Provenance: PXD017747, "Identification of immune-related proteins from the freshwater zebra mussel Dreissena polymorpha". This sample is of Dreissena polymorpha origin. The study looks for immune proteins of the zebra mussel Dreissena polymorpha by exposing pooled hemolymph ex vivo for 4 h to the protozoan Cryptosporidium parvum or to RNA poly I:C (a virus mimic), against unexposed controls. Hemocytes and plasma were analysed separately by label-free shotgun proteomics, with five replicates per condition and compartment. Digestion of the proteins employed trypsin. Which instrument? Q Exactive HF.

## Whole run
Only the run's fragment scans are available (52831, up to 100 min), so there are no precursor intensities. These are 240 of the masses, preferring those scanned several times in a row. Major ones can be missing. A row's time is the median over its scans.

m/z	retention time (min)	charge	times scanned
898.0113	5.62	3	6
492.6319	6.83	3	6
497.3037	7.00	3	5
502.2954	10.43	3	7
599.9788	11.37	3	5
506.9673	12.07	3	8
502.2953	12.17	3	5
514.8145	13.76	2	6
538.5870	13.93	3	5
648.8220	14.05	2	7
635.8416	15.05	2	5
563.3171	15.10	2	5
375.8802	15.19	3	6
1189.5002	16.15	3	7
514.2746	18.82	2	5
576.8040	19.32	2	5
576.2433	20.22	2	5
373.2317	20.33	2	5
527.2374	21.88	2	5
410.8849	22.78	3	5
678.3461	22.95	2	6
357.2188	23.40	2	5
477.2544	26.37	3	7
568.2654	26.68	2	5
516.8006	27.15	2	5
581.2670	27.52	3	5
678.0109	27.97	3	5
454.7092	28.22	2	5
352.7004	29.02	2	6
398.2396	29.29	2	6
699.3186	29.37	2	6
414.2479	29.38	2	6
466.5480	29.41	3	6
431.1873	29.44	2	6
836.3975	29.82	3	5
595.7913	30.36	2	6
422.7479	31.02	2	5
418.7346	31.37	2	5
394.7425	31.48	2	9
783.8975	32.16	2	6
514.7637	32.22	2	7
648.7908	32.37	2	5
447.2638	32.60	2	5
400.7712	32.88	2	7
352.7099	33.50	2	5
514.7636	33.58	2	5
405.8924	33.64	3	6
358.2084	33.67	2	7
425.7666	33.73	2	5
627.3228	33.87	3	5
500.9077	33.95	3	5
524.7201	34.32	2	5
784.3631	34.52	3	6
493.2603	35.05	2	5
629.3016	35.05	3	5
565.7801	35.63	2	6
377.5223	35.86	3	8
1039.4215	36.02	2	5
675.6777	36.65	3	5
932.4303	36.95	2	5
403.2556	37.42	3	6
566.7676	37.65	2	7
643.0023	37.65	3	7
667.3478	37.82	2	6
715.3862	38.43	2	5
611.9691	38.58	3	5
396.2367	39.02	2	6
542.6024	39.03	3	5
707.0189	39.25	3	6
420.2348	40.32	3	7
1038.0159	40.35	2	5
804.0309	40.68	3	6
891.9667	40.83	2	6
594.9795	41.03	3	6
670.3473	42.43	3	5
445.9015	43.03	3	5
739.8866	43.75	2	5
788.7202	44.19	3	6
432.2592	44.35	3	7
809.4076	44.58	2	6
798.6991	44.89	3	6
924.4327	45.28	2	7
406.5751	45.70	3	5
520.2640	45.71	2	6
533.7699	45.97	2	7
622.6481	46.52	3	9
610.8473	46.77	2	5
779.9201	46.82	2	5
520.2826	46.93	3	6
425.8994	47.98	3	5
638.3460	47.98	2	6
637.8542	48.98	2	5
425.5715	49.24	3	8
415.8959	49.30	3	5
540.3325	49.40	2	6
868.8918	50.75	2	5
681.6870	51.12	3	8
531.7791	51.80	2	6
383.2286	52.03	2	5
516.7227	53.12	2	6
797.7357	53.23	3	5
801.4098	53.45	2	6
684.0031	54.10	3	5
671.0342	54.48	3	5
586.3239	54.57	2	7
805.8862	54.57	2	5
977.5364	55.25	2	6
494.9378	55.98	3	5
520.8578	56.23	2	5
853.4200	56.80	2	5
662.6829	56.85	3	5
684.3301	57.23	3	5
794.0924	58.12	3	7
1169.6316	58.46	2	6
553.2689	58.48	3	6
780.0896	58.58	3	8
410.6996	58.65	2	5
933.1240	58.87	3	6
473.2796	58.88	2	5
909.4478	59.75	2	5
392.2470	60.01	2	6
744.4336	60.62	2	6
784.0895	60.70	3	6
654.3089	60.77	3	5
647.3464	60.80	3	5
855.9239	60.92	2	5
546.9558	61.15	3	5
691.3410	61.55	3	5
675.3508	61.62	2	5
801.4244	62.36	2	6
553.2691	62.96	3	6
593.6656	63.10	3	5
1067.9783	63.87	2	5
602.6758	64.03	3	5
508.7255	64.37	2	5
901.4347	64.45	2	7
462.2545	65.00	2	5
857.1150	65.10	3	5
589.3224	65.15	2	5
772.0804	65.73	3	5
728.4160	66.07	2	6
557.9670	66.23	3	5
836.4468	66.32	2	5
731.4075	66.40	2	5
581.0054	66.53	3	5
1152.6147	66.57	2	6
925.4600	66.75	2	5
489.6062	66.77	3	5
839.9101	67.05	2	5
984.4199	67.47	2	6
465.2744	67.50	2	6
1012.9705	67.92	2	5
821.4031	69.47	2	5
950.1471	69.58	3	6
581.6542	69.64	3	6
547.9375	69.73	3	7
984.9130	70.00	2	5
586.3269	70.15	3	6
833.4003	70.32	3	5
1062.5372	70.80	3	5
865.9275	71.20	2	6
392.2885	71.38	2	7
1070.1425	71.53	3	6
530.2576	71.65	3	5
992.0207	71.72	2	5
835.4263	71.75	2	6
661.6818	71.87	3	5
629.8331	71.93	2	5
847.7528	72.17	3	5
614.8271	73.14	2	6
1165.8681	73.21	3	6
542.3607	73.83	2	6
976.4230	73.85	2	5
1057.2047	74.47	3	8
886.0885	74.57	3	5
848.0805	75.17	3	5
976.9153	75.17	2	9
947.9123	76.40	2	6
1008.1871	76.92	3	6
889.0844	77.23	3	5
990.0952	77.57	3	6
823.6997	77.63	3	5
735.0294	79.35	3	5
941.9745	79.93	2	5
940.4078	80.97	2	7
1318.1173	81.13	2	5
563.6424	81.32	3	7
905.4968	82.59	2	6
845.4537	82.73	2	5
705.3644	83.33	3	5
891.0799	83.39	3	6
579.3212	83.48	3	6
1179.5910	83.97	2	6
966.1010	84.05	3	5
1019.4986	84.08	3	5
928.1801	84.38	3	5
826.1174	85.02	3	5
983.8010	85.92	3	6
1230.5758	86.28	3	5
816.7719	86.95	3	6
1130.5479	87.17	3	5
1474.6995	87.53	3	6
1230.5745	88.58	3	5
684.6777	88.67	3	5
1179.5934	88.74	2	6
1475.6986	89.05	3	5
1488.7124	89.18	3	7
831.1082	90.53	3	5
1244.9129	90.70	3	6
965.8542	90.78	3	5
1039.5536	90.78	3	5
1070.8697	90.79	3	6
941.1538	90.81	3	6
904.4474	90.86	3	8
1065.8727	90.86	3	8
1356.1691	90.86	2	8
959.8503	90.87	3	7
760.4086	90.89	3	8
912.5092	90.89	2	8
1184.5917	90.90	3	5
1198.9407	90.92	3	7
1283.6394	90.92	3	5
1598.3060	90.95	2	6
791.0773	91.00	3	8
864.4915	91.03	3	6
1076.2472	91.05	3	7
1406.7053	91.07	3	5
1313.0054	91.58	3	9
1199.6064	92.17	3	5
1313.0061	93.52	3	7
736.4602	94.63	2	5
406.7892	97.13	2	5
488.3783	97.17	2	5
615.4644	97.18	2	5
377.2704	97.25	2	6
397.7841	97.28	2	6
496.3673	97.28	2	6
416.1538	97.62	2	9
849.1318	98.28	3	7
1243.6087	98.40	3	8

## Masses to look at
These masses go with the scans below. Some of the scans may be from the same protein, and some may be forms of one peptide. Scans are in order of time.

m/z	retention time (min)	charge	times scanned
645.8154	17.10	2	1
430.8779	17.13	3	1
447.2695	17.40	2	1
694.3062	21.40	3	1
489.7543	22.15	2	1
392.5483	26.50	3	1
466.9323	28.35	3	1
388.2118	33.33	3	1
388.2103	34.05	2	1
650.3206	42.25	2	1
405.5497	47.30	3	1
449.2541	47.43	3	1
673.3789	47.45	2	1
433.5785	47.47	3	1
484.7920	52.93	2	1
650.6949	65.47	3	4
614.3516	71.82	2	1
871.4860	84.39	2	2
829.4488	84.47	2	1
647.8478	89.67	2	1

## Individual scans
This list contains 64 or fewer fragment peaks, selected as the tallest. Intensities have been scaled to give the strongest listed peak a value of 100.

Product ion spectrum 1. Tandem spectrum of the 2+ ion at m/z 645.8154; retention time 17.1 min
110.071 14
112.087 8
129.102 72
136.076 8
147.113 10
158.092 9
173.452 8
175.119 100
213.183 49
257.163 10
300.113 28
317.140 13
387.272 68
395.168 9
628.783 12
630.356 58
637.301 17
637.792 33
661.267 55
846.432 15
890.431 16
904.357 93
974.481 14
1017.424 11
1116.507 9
Rank 1: C(+57.02)RQTDQDIVR (prob. 0.99)
Peak identities: imm(R-17) = 112.087 | y1-17 = 158.092 | y1 = 175.119 | y2-17 = 257.163 | b2-17 = 300.113 | b2 = 317.140 | y3 = 387.272 | b6^2 = 395.168 | y5 = 630.356 | p-17^2 = 637.301 | b5 = 661.267 | y7 = 846.432 | b7 = 904.357 | y8 = 974.481 | b9 = 1116.507

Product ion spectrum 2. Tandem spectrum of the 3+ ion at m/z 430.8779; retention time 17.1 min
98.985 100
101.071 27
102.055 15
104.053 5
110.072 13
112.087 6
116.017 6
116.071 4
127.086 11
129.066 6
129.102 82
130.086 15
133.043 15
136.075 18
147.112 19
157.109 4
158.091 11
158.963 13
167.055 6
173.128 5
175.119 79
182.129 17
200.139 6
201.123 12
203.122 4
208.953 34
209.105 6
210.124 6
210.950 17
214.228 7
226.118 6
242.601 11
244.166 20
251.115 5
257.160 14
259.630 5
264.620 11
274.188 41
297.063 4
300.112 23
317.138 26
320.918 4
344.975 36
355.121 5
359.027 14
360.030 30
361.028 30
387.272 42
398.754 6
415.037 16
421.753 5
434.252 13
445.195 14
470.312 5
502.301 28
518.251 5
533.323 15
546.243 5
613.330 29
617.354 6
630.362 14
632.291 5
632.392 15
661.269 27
Same neutral mass as scan 1, in a different charge state and at about the same time. Recurring here: scan 1's b2, b5, y1, y3 and y5.
Rank 1: C(+57.02)RQTDQDIVR (prob. 0.99)
Peak identities: imm(Q) = 101.071 | imm(R-17) = 112.087 | a1 = 133.043 | y1-18 = 157.109 | y1-17 = 158.091 | y1 = 175.119 | y2-17 = 257.160 | b4-18^2 = 264.620 | y2 = 274.188 | b2-17 = 300.112 | b2 = 317.138 | y3 = 387.272 | b3 = 445.195 | y4 = 502.301 | a4 = 518.251 | b4 = 546.243 | y5-17 = 613.330 | y5 = 630.362 | b5 = 661.269

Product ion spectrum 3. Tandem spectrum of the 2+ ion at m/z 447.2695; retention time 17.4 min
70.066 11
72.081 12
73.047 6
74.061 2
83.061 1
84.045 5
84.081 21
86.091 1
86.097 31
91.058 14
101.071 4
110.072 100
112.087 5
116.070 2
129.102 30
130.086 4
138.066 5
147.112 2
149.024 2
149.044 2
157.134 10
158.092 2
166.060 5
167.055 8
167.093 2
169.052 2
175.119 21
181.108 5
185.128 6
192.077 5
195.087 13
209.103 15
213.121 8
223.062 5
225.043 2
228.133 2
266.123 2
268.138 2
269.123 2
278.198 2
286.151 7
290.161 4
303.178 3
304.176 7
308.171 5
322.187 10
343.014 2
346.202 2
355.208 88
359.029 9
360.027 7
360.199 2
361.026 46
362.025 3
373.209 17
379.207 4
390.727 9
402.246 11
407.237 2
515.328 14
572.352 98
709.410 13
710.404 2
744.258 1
Rank 1: ALHGLNIR (prob. 0.98)
Peak identities: imm(L/I) = 86.097 | imm(H) = 110.072 | imm(R-17) = 112.087 | a2 = 157.134 | y1-17 = 158.092 | internal-HG-28 = 167.093 | y1 = 175.119 | b2 = 185.128 | internal-HG = 195.087 | internal-LN = 228.133 | b3-18 = 304.176 | internal-LHG = 308.171 | b3 = 322.187 | y6^2 = 355.208 | b4 = 379.207 | y3 = 402.246 | y4 = 515.328 | y5 = 572.352 | y6 = 709.410

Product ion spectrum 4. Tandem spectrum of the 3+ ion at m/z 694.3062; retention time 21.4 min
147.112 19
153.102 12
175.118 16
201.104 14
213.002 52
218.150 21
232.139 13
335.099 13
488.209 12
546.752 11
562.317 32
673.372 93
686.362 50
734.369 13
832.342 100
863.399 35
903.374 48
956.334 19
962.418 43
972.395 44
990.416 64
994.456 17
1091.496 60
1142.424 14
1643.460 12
Rank 1: (+42.01)-SSRDQTDASPMEGDKTDAK (prob. 0.99)
Peak identities: y1 = 147.112 | y2 = 218.150 | b4 = 488.209 | y5 = 562.317 | y7 = 734.369 | b7 = 832.342 | y8 = 863.399 | b8 = 903.374 | a9 = 962.418 | b9-18 = 972.395 | b9 = 990.416 | y9 = 994.456 | y10 = 1091.496

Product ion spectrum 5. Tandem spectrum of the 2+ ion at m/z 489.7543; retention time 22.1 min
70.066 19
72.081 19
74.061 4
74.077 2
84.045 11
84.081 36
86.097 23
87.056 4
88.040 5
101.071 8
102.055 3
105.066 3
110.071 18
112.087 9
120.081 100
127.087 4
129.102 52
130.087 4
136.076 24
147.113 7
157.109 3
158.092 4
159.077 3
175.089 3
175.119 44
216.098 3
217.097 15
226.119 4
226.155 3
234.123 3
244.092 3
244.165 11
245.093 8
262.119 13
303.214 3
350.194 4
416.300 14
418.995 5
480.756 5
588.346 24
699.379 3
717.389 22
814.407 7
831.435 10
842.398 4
Rank 1: FNEGDIKR (prob. 0.99)
Peak identities: imm(E-18) = 84.045 | imm(K-17) = 84.081 | imm(L/I) = 86.097 | imm(N) = 87.056 | imm(D) = 88.040 | imm(E) = 102.055 | imm(R-17) = 112.087 | imm(F) = 120.081 | y1-18 = 157.109 | y1-17 = 158.092 | y1 = 175.119 | internal-NE-28 = 216.098 | a2 = 234.123 | internal-NE = 244.092 | b2-17 = 245.093 | b2 = 262.119 | y2 = 303.214 | y6-18^2 = 350.194 | y3 = 416.300 | y5 = 588.346 | y6-18 = 699.379 | y6 = 717.389 | y7-17 = 814.407 | y7 = 831.435

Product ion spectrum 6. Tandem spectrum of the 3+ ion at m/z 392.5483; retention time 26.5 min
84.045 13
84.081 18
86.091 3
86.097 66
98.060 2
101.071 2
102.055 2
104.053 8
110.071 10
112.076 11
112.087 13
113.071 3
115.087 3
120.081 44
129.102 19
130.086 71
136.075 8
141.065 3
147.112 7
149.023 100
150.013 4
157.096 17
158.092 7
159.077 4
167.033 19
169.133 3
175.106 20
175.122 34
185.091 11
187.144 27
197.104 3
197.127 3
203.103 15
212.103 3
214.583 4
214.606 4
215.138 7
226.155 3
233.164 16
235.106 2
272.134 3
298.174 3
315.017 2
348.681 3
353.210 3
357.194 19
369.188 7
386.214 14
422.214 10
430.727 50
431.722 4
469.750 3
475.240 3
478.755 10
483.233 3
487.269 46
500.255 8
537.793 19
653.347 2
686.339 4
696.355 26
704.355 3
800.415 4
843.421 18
Rank 1: TTLFGRNPNR (prob. 0.99)
Peak identities: imm(L/I) = 86.097 | imm(R-17) = 112.087 | imm(F) = 120.081 | y1-17 = 158.092 | a2 = 175.106 | y1 = 175.122 | b2-18 = 185.091 | internal-TL-28 = 187.144 | internal-TL-18 = 197.127 | b2 = 203.103 | internal-NP = 212.103 | internal-TL = 215.138 | y2-17 = 272.134 | b3-18 = 298.174 | y6-17^2 = 348.681 | y6^2 = 357.194 | y3-17 = 369.188 | y3 = 386.214 | y7-17^2 = 422.214 | y7^2 = 430.727 | internal-FGRN = 475.240 | y8-17^2 = 478.755 | y4-17 = 483.233 | y8^2 = 487.269 | y4 = 500.255 | y9^2 = 537.793 | y6-17 = 696.355 | y7-17 = 843.421

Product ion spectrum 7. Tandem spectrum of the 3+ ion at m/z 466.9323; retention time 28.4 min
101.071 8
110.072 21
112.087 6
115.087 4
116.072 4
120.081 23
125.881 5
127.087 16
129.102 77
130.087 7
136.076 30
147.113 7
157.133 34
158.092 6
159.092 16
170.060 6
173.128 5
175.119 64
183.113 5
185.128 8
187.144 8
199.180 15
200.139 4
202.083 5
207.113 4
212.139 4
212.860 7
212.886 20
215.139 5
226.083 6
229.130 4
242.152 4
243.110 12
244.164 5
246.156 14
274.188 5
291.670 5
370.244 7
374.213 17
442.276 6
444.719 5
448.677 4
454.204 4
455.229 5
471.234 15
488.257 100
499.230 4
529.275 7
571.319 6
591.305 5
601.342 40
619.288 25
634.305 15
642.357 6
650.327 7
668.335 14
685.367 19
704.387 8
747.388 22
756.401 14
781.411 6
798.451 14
Rank 1: KIQNSNLLNQAR (prob. 0.99)
Peak identities: imm(Q) = 101.071 | imm(R-17) = 112.087 | y1-17 = 158.092 | y1 = 175.119 | y2-17 = 229.130 | y2 = 246.156 | b3 = 370.244 | y3 = 374.213 | y4-17 = 471.234 | y4 = 488.257 | b5 = 571.319 | y5 = 601.342 | b6-17 = 668.335 | b6 = 685.367 | b7 = 798.451

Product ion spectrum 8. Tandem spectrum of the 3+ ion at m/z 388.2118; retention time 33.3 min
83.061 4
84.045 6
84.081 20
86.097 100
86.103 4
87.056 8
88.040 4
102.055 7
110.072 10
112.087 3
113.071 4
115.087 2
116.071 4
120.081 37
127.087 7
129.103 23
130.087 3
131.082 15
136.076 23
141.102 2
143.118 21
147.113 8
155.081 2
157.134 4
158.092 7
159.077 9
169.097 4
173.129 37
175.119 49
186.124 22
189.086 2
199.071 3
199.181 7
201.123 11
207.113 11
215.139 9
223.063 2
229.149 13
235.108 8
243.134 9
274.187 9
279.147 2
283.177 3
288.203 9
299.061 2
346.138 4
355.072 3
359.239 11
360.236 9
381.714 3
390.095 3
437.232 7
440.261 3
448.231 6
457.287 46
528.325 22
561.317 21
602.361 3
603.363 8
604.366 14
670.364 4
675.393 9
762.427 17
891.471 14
Rank 1: ASIESFAPGKR (prob. 0.99)
Peak identities: imm(E-18) = 84.045 | imm(K-17) = 84.081 | imm(L/I) = 86.097 | imm(E) = 102.055 | imm(R-17) = 112.087 | imm(F) = 120.081 | internal-PG-28 = 127.087 | a2 = 131.082 | internal-AP-28 = 141.102 | internal-PG = 155.081 | y1-17 = 158.092 | b2 = 159.077 | internal-AP = 169.097 | internal-SI-28 = 173.129 | y1 = 175.119 | internal-GK = 186.124 | internal-SI = 201.123 | internal-SF-28 = 207.113 | internal-IE-28 = 215.139 | y4^2 = 229.149 | internal-SF = 235.108 | internal-IE = 243.134 | internal-PGK = 283.177 | y3 = 360.236 | y7^2 = 381.714 | y8-18^2 = 437.232 | y4-17 = 440.261 | y4 = 457.287 | y5 = 528.325 | y6 = 675.393 | y7 = 762.427 | y8 = 891.471

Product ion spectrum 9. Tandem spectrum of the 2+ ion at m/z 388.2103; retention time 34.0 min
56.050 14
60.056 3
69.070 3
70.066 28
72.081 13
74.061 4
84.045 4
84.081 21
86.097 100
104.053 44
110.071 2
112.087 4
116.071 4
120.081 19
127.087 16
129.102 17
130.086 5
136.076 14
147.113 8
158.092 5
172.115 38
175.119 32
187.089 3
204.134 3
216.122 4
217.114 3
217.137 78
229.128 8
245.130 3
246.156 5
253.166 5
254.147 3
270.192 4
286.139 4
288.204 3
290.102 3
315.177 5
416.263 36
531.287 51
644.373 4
Rank 1: MIDGIAR (prob. 0.98)
Peak identities: imm(L/I) = 86.097 | imm(M) = 104.053 | imm(R-17) = 112.087 | y1-17 = 158.092 | y1 = 175.119 | a2 = 217.137 | y2-17 = 229.128 | b2 = 245.130 | y2 = 246.156 | internal-IDG = 286.139 | y4 = 416.263 | y5 = 531.287 | y6 = 644.373

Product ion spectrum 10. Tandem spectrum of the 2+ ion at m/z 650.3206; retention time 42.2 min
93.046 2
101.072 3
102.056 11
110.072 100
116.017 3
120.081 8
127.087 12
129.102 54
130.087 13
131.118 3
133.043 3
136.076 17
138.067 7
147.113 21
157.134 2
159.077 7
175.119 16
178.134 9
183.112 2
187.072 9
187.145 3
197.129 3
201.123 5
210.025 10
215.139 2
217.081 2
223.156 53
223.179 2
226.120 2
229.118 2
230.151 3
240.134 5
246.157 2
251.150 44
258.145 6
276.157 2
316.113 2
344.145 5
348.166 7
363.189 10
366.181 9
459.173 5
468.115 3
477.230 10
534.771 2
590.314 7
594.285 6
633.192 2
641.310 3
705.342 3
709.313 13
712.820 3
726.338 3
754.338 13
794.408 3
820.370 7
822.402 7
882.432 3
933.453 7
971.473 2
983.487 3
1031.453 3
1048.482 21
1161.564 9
Rank 1: HLDLDDLNSEK as its M+1 isotope (prob. 0.99)
Peak identities: imm(E) = 102.056 | imm(H) = 110.072 | y1-18 = 129.102 | y1-17 = 130.087 | y1 = 147.113 | internal-LD-28 = 201.123 | internal-SE = 217.081 | a2 = 223.156 | internal-LD = 229.118 | b2 = 251.150 | y2-18 = 258.145 | y2 = 276.157 | internal-DLD = 344.145 | b3-18 = 348.166 | y3 = 363.189 | b3 = 366.181 | internal-DLDD = 459.173 | y4 = 477.230 | y5 = 590.314 | b5 = 594.285 | y6 = 705.342 | b6 = 709.313 | a7 = 794.408 | y7 = 820.370 | b7 = 822.402 | y8 = 933.453 | y9-17 = 1031.453 | y9 = 1048.482 | y10 = 1161.564

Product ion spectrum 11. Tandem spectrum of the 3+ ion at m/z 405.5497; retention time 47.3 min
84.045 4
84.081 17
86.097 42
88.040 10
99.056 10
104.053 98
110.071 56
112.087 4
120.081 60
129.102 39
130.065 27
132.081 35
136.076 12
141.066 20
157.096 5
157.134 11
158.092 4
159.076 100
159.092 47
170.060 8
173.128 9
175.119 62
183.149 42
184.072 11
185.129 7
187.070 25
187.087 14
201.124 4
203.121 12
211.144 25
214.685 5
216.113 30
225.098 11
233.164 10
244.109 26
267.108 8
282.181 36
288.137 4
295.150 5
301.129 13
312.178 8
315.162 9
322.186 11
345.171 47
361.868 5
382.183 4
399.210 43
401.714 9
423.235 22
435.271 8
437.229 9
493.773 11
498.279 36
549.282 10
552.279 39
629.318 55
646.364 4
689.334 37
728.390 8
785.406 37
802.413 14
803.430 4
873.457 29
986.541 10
Rank 1: MPLAIHETFR (prob. 0.99)
Peak identities: imm(E-18) = 84.045 | imm(L/I) = 86.097 | imm(M) = 104.053 | imm(H) = 110.071 | imm(R-17) = 112.087 | imm(F) = 120.081 | internal-LA-28 = 157.134 | y1-17 = 158.092 | y1 = 175.119 | internal-PL-28 = 183.149 | internal-LA = 185.129 | internal-PL = 211.144 | internal-HE = 267.108 | internal-PLA = 282.181 | y2 = 322.186 | y5^2 = 345.171 | y9^3 = 361.868 | y6^2 = 401.714 | y3 = 423.235 | internal-LAIH = 435.271 | y7^2 = 437.229 | y8^2 = 493.773 | y4 = 552.279 | y5 = 689.334 | y6 = 802.413 | y7 = 873.457 | y8 = 986.541
Probable second peptide in the scan: DAGWGVMVSHR [z=3] - b2 = 187.070 | y2 = 312.178 | y3 = 399.210 | y4 = 498.279 | y5 = 629.318 | y6 = 728.390 | y7 = 785.406

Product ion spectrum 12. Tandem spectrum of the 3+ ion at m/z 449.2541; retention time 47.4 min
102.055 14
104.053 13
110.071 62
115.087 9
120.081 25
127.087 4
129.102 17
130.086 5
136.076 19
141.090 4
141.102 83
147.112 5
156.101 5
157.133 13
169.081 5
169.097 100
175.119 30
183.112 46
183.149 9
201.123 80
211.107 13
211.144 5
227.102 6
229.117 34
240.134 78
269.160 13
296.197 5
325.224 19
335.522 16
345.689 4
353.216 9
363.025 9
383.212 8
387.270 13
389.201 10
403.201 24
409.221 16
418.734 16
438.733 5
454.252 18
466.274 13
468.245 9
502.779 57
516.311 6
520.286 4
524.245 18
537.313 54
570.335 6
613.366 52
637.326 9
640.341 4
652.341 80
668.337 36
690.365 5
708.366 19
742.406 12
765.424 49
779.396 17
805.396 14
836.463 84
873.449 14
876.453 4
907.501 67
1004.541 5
Rank 1: EVIPAAIDAYRK (prob. 0.99)
Peak identities: a1 = 102.055 | y1-18 = 129.102 | y1-17 = 130.086 | imm(Y) = 136.076 | internal-PA-28 = 141.102 | y1 = 147.112 | internal-PA = 169.097 | internal-IP-28 = 183.149 | a2 = 201.123 | b2-18 = 211.107 | internal-IP = 211.144 | b2 = 229.117 | internal-PAA = 240.134 | y4^2 = 269.160 | y9^3 = 335.522 | internal-IPAA = 353.216 | y6^2 = 383.212 | y7^2 = 418.734 | y8^2 = 454.252 | y3 = 466.274 | internal-PAAID = 468.245 | y9^2 = 502.779 | y4-17 = 520.286 | y4 = 537.313 | y5 = 652.341 | y6 = 765.424 | y7 = 836.463 | y8 = 907.501 | y9 = 1004.541

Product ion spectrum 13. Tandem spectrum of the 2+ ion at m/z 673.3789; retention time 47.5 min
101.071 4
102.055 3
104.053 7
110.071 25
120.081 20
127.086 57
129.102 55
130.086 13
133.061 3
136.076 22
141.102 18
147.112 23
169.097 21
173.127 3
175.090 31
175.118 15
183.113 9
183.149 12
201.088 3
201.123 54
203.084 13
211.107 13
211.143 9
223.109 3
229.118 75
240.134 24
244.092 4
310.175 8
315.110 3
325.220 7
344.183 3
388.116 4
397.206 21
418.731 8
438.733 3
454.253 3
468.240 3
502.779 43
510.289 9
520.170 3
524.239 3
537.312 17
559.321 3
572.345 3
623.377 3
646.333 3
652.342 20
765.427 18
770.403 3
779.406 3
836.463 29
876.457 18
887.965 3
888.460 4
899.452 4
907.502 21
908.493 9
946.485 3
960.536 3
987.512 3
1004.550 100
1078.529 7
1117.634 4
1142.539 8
The same neutral mass as scan 12, in a different charge state and at about the same time. Recurring here: scan 12's y5, y6, y7, y7^2, y8, y8^2, y9 and y9^2.
Rank 1: EVIPAAIDAYRK (prob. 0.99)
Peak identities: a1 = 102.055 | y1-18 = 129.102 | y1-17 = 130.086 | imm(Y) = 136.076 | internal-PA-28 = 141.102 | y1 = 147.112 | internal-PA = 169.097 | internal-IP-28 = 183.149 | a2 = 201.123 | b2-18 = 211.107 | internal-IP = 211.143 | b2 = 229.118 | internal-PAA = 240.134 | y7^2 = 418.731 | y8^2 = 454.253 | y9^2 = 502.779 | b5 = 510.289 | y4 = 537.312 | y10^2 = 559.321 | y5 = 652.342 | y6 = 765.427 | y7 = 836.463 | y8 = 907.502 | y9 = 1004.550 | y10 = 1117.634

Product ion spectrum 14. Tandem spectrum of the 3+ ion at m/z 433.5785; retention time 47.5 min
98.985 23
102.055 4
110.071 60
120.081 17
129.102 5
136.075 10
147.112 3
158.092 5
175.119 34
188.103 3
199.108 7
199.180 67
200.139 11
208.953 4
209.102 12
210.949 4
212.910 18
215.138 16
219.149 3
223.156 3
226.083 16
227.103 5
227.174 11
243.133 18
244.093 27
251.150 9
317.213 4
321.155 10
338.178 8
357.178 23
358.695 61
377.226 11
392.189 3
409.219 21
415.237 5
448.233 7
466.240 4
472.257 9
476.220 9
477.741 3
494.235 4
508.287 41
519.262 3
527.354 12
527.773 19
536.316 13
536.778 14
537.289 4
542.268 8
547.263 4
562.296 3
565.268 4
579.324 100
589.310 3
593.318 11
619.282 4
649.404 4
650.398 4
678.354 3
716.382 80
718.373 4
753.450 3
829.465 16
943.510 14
Rank 1: no confident match

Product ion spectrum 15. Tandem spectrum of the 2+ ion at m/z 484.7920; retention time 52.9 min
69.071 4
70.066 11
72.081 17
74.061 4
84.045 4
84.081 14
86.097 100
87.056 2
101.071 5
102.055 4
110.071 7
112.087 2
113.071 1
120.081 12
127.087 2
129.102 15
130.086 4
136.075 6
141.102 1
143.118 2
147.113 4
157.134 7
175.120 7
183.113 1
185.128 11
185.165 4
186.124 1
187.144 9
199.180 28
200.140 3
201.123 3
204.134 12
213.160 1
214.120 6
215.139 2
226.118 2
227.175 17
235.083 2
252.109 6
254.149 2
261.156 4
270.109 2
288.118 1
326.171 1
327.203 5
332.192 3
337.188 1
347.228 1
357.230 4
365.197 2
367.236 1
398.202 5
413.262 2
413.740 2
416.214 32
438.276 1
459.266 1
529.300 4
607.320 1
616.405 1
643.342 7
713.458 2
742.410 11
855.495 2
Rank 1: ILVNLPDGK (prob. 0.99)
Peak identities: imm(P) = 70.066 | imm(V) = 72.081 | imm(K-17) = 84.081 | imm(L/I) = 86.097 | imm(N) = 87.056 | y1-18 = 129.102 | y1-17 = 130.086 | y1 = 147.113 | internal-LV-28 = 185.165 | y2-18 = 186.124 | a2 = 199.180 | y2 = 204.134 | internal-LV = 213.160 | internal-VN = 214.120 | b2 = 227.175 | internal-PDG = 270.109 | internal-LPD = 326.171 | internal-LVN = 327.203 | y4-18 = 398.202 | y4 = 416.214 | y5 = 529.300 | y6 = 643.342 | y7 = 742.410 | y8 = 855.495

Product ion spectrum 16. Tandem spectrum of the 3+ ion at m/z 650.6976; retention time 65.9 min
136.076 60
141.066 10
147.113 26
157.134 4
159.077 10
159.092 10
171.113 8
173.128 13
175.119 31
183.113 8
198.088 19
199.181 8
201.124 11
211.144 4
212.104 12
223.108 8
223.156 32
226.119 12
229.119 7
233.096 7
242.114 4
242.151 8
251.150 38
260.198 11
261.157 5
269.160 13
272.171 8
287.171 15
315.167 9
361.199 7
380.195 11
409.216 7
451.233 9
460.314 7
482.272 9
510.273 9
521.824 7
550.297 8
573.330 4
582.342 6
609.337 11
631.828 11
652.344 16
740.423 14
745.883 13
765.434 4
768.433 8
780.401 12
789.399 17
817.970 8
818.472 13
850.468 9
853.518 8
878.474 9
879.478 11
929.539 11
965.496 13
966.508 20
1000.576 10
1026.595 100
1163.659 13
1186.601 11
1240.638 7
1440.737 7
Rank 1: GTGVVTASLHPGAVATELLR as its M+1 isotope (prob. 0.90)
Peak identities: b2-18 = 141.066 | b2 = 159.077 | y1 = 175.119 | b3-18 = 198.088 | internal-PGA = 226.119 | internal-AVA = 242.151 | a4 = 287.171 | b4 = 315.167 | y11-18^2 = 573.330 | y15^2 = 768.433 | y16^2 = 817.970 | y16^2 13C = 818.472 | y9 = 929.539 | y10 = 1026.595 | y11 = 1163.659

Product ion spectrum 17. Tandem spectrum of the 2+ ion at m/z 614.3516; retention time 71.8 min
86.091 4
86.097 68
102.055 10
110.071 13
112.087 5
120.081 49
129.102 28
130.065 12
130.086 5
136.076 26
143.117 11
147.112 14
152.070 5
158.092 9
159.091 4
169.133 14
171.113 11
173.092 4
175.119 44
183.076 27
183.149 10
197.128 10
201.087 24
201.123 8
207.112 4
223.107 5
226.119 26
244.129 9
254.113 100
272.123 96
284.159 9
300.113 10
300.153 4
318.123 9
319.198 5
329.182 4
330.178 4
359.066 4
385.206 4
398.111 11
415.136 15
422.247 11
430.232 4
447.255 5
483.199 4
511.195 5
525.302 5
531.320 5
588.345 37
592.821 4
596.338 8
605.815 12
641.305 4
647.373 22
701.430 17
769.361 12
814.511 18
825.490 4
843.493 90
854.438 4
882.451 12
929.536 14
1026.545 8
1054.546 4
Rank 1: (+42.01)-ASALPVSLQATK (prob. 0.99)
Peak identities: imm(L/I) = 86.097 | y1-18 = 129.102 | y1-17 = 130.086 | y1 = 147.112 | internal-PV-28 = 169.133 | a2 = 173.092 | b2-18 = 183.076 | internal-PV = 197.128 | b2 = 201.087 | internal-SL = 201.123 | a3 = 244.129 | b3-18 = 254.113 | b3 = 272.123 | internal-PVS = 284.159 | y3 = 319.198 | internal-SLQ = 329.182 | b4 = 385.206 | y8^2 = 422.247 | y4-17 = 430.232 | y4 = 447.255 | internal-PVSLQ = 525.302 | internal-PVSLQA = 596.338 | y6 = 647.373 | y8-18 = 825.490 | y8 = 843.493

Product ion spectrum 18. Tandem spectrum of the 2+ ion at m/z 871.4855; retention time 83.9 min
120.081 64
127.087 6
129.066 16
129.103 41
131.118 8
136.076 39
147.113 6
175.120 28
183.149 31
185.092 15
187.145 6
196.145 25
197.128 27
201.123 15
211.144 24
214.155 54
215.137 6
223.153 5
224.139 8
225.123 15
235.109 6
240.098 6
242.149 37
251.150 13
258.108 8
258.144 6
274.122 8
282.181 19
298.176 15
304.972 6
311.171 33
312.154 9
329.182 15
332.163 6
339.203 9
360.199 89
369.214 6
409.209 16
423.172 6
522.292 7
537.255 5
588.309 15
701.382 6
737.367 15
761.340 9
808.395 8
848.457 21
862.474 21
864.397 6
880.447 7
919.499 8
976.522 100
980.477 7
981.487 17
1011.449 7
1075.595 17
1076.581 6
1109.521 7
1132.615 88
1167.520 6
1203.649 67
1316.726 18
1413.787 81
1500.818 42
Rank 1: QISPLAGVGAFLLDGQR (prob. 0.99)
Peak identities: imm(F) = 120.081 | internal-AG = 129.066 | y1 = 175.120 | internal-PL-28 = 183.149 | internal-SP = 185.092 | internal-IS = 201.123 | internal-PL = 211.144 | a2 = 214.155 | b2-18 = 224.139 | b2-17 = 225.123 | b2 = 242.149 | internal-PLA = 282.181 | internal-ISP = 298.176 | b3-18 = 311.171 | b3-17 = 312.154 | b3 = 329.182 | internal-PLAG = 339.203 | y3 = 360.199 | internal-SPLA = 369.214 | b4-17 = 409.209 | b5-17 = 522.292 | y5 = 588.309 | y6 = 701.382 | y7 = 848.457 | p-18^2 = 862.474 | y8 = 919.499 | y9 = 976.522 | y10 = 1075.595 | y11 = 1132.615 | y12 = 1203.649 | y13 = 1316.726 | y14 = 1413.787 | y15 = 1500.818

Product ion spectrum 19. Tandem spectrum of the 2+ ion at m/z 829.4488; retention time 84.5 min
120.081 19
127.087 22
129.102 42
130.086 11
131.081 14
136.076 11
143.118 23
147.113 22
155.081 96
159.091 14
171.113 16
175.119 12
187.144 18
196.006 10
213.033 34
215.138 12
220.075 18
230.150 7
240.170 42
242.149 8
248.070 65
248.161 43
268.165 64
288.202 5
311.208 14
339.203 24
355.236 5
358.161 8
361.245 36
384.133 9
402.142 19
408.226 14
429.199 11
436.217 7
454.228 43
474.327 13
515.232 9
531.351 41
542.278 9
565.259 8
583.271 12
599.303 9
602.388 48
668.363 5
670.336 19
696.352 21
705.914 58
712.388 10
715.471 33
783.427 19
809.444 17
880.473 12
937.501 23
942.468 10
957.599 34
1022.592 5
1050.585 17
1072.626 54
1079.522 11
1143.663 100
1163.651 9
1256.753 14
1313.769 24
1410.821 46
Rank 1: SC(+57.02)PGIADELLAGILTK (prob. 0.99)
Peak identities: internal-PG-28 = 127.087 | y1-18 = 129.102 | y1-17 = 130.086 | internal-GI-28 = 143.118 | y1 = 147.113 | internal-PG = 155.081 | internal-GI = 171.113 | internal-LT-28 = 187.144 | internal-LT = 215.138 | a2 = 220.075 | y2-18 = 230.150 | internal-GIA = 242.149 | b2 = 248.070 | y2 = 248.161 | internal-PGI = 268.165 | internal-PGIA = 339.203 | internal-LLAG = 355.236 | internal-DEL = 358.161 | y3 = 361.245 | b4-18 = 384.133 | b4 = 402.142 | internal-IADE = 429.199 | internal-PGIAD = 454.228 | y4 = 474.327 | b5 = 515.232 | y5 = 531.351 | internal-PGIADE = 583.271 | y6 = 602.388 | y14^2 = 705.914 | y7 = 715.471 | y9 = 957.599 | y10 = 1072.626 | y11 = 1143.663 | y12 = 1256.753 | y13 = 1313.769 | y14 = 1410.821

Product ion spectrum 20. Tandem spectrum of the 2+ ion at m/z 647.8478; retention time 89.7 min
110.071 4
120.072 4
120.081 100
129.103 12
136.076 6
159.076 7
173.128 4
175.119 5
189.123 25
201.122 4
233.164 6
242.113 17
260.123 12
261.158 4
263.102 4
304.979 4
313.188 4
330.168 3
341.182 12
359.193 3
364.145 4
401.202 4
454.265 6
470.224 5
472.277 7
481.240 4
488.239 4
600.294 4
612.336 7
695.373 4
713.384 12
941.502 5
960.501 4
Rank 1: TGTVLSATLDFLG (prob. 0.90)
Peak identities: imm(F) = 120.081 | b2 = 159.076 | internal-TV-28 = 173.128 | y2 = 189.123 | internal-TV = 201.122 | internal-FL-28 = 233.164 | b3-18 = 242.113 | b3 = 260.123 | internal-FL = 261.158 | internal-DF = 263.102 | internal-TLD = 330.168 | b4-18 = 341.182 | b4 = 359.193 | internal-ATLD = 401.202 | b5-18 = 454.265 | b5 = 472.277 | b7-18 = 612.336 | b8-18 = 713.384 | b10-18 = 941.502

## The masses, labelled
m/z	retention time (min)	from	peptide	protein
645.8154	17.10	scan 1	C(+57.02)RQTDQDIVR	V-type proton ATPase subunit E (A0A9D4HSQ5)
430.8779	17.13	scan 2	C(+57.02)RQTDQDIVR	V-type proton ATPase subunit E (A0A9D4HSQ5)
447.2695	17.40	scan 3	ALHGLNIR	NACHT domain-containing protein (A0A9D4ELE7)
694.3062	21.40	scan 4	(+42.01)-SSRDQTDASPMEGDKTDAK	Caspase-3 (A0A9D4LRI7)
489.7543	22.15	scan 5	FNEGDIKR	Programmed cell death protein 10 dimerisation domain-containing protein (A0A9D4G1A0)
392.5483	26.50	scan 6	TTLFGRNPNR	V-type proton ATPase subunit E (A0A9D4HSQ5)
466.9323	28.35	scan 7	KIQNSNLLNQAR	V-type proton ATPase subunit E (A0A9D4HSQ5)
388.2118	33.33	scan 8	ASIESFAPGKR	Heat shock 70 kDa protein 12A (A0A9D4N9N1)
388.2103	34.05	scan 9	MIDGIAR	Heat shock 70 kDa protein 12A (A0A9D4N9N1)
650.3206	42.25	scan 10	HLDLDDLNSEK as its M+1 isotope	Uncharacterized protein (A0A9D4LBE4)
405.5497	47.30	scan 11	MPLAIHETFR	Heat shock 70 kDa protein 12A (A0A9D4N9N1)
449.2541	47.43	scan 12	EVIPAAIDAYRK	V-type proton ATPase subunit E (A0A9D4HSQ5)
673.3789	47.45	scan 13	EVIPAAIDAYRK	V-type proton ATPase subunit E (A0A9D4HSQ5)
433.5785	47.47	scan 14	no label	-
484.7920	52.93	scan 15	ILVNLPDGK	Heat shock 70 kDa protein 12A (A0A9D4N9N1)
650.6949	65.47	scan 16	GTGVVTASLHPGAVATELLR as its M+1 isotope	Uncharacterized protein (A0A9D4LBE4)
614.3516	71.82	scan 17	(+42.01)-ASALPVSLQATK	Heat shock 70 kDa protein 12A (A0A9D4N9N1)
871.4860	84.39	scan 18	QISPLAGVGAFLLDGQR	Serine/threonine-protein kinase 11-interacting protein (A0A9D4CV64)
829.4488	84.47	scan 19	SC(+57.02)PGIADELLAGILTK	Programmed cell death protein 10 dimerisation domain-containing protein (A0A9D4G1A0)
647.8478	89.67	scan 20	TGTVLSATLDFLG	Heat shock 70 kDa protein 12A (A0A9D4N9N1)

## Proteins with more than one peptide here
- Scans 1, 2, 6, 7, 12 and 13: 4 peptides of V-type proton ATPase subunit E (DPMN_054015, A0A9D4HSQ5). These scans cover residues 69-80, 136-157 and 215-224 of its 228 residues.
- Scans 5 and 19: 2 peptides of Programmed cell death protein 10 dimerisation domain-containing protein (DPMN_135116, A0A9D4G1A0). These scans cover residues 86-101 and 107-114 of its 123 residues.
- Scans 8, 9, 11, 15, 17 and 20: 6 peptides of Heat shock 70 kDa protein 12A (DPMN_014597, A0A9D4N9N1). These scans cover residues 2-13, 222-232, 328-337, 480-486, 548-556 and 583-595 of its 595 residues.
- Scans 10 and 16: 2 peptides of Uncharacterized protein (DPMN_097596, A0A9D4LBE4). These scans cover residues 196-206 and 234-253 of its 338 residues.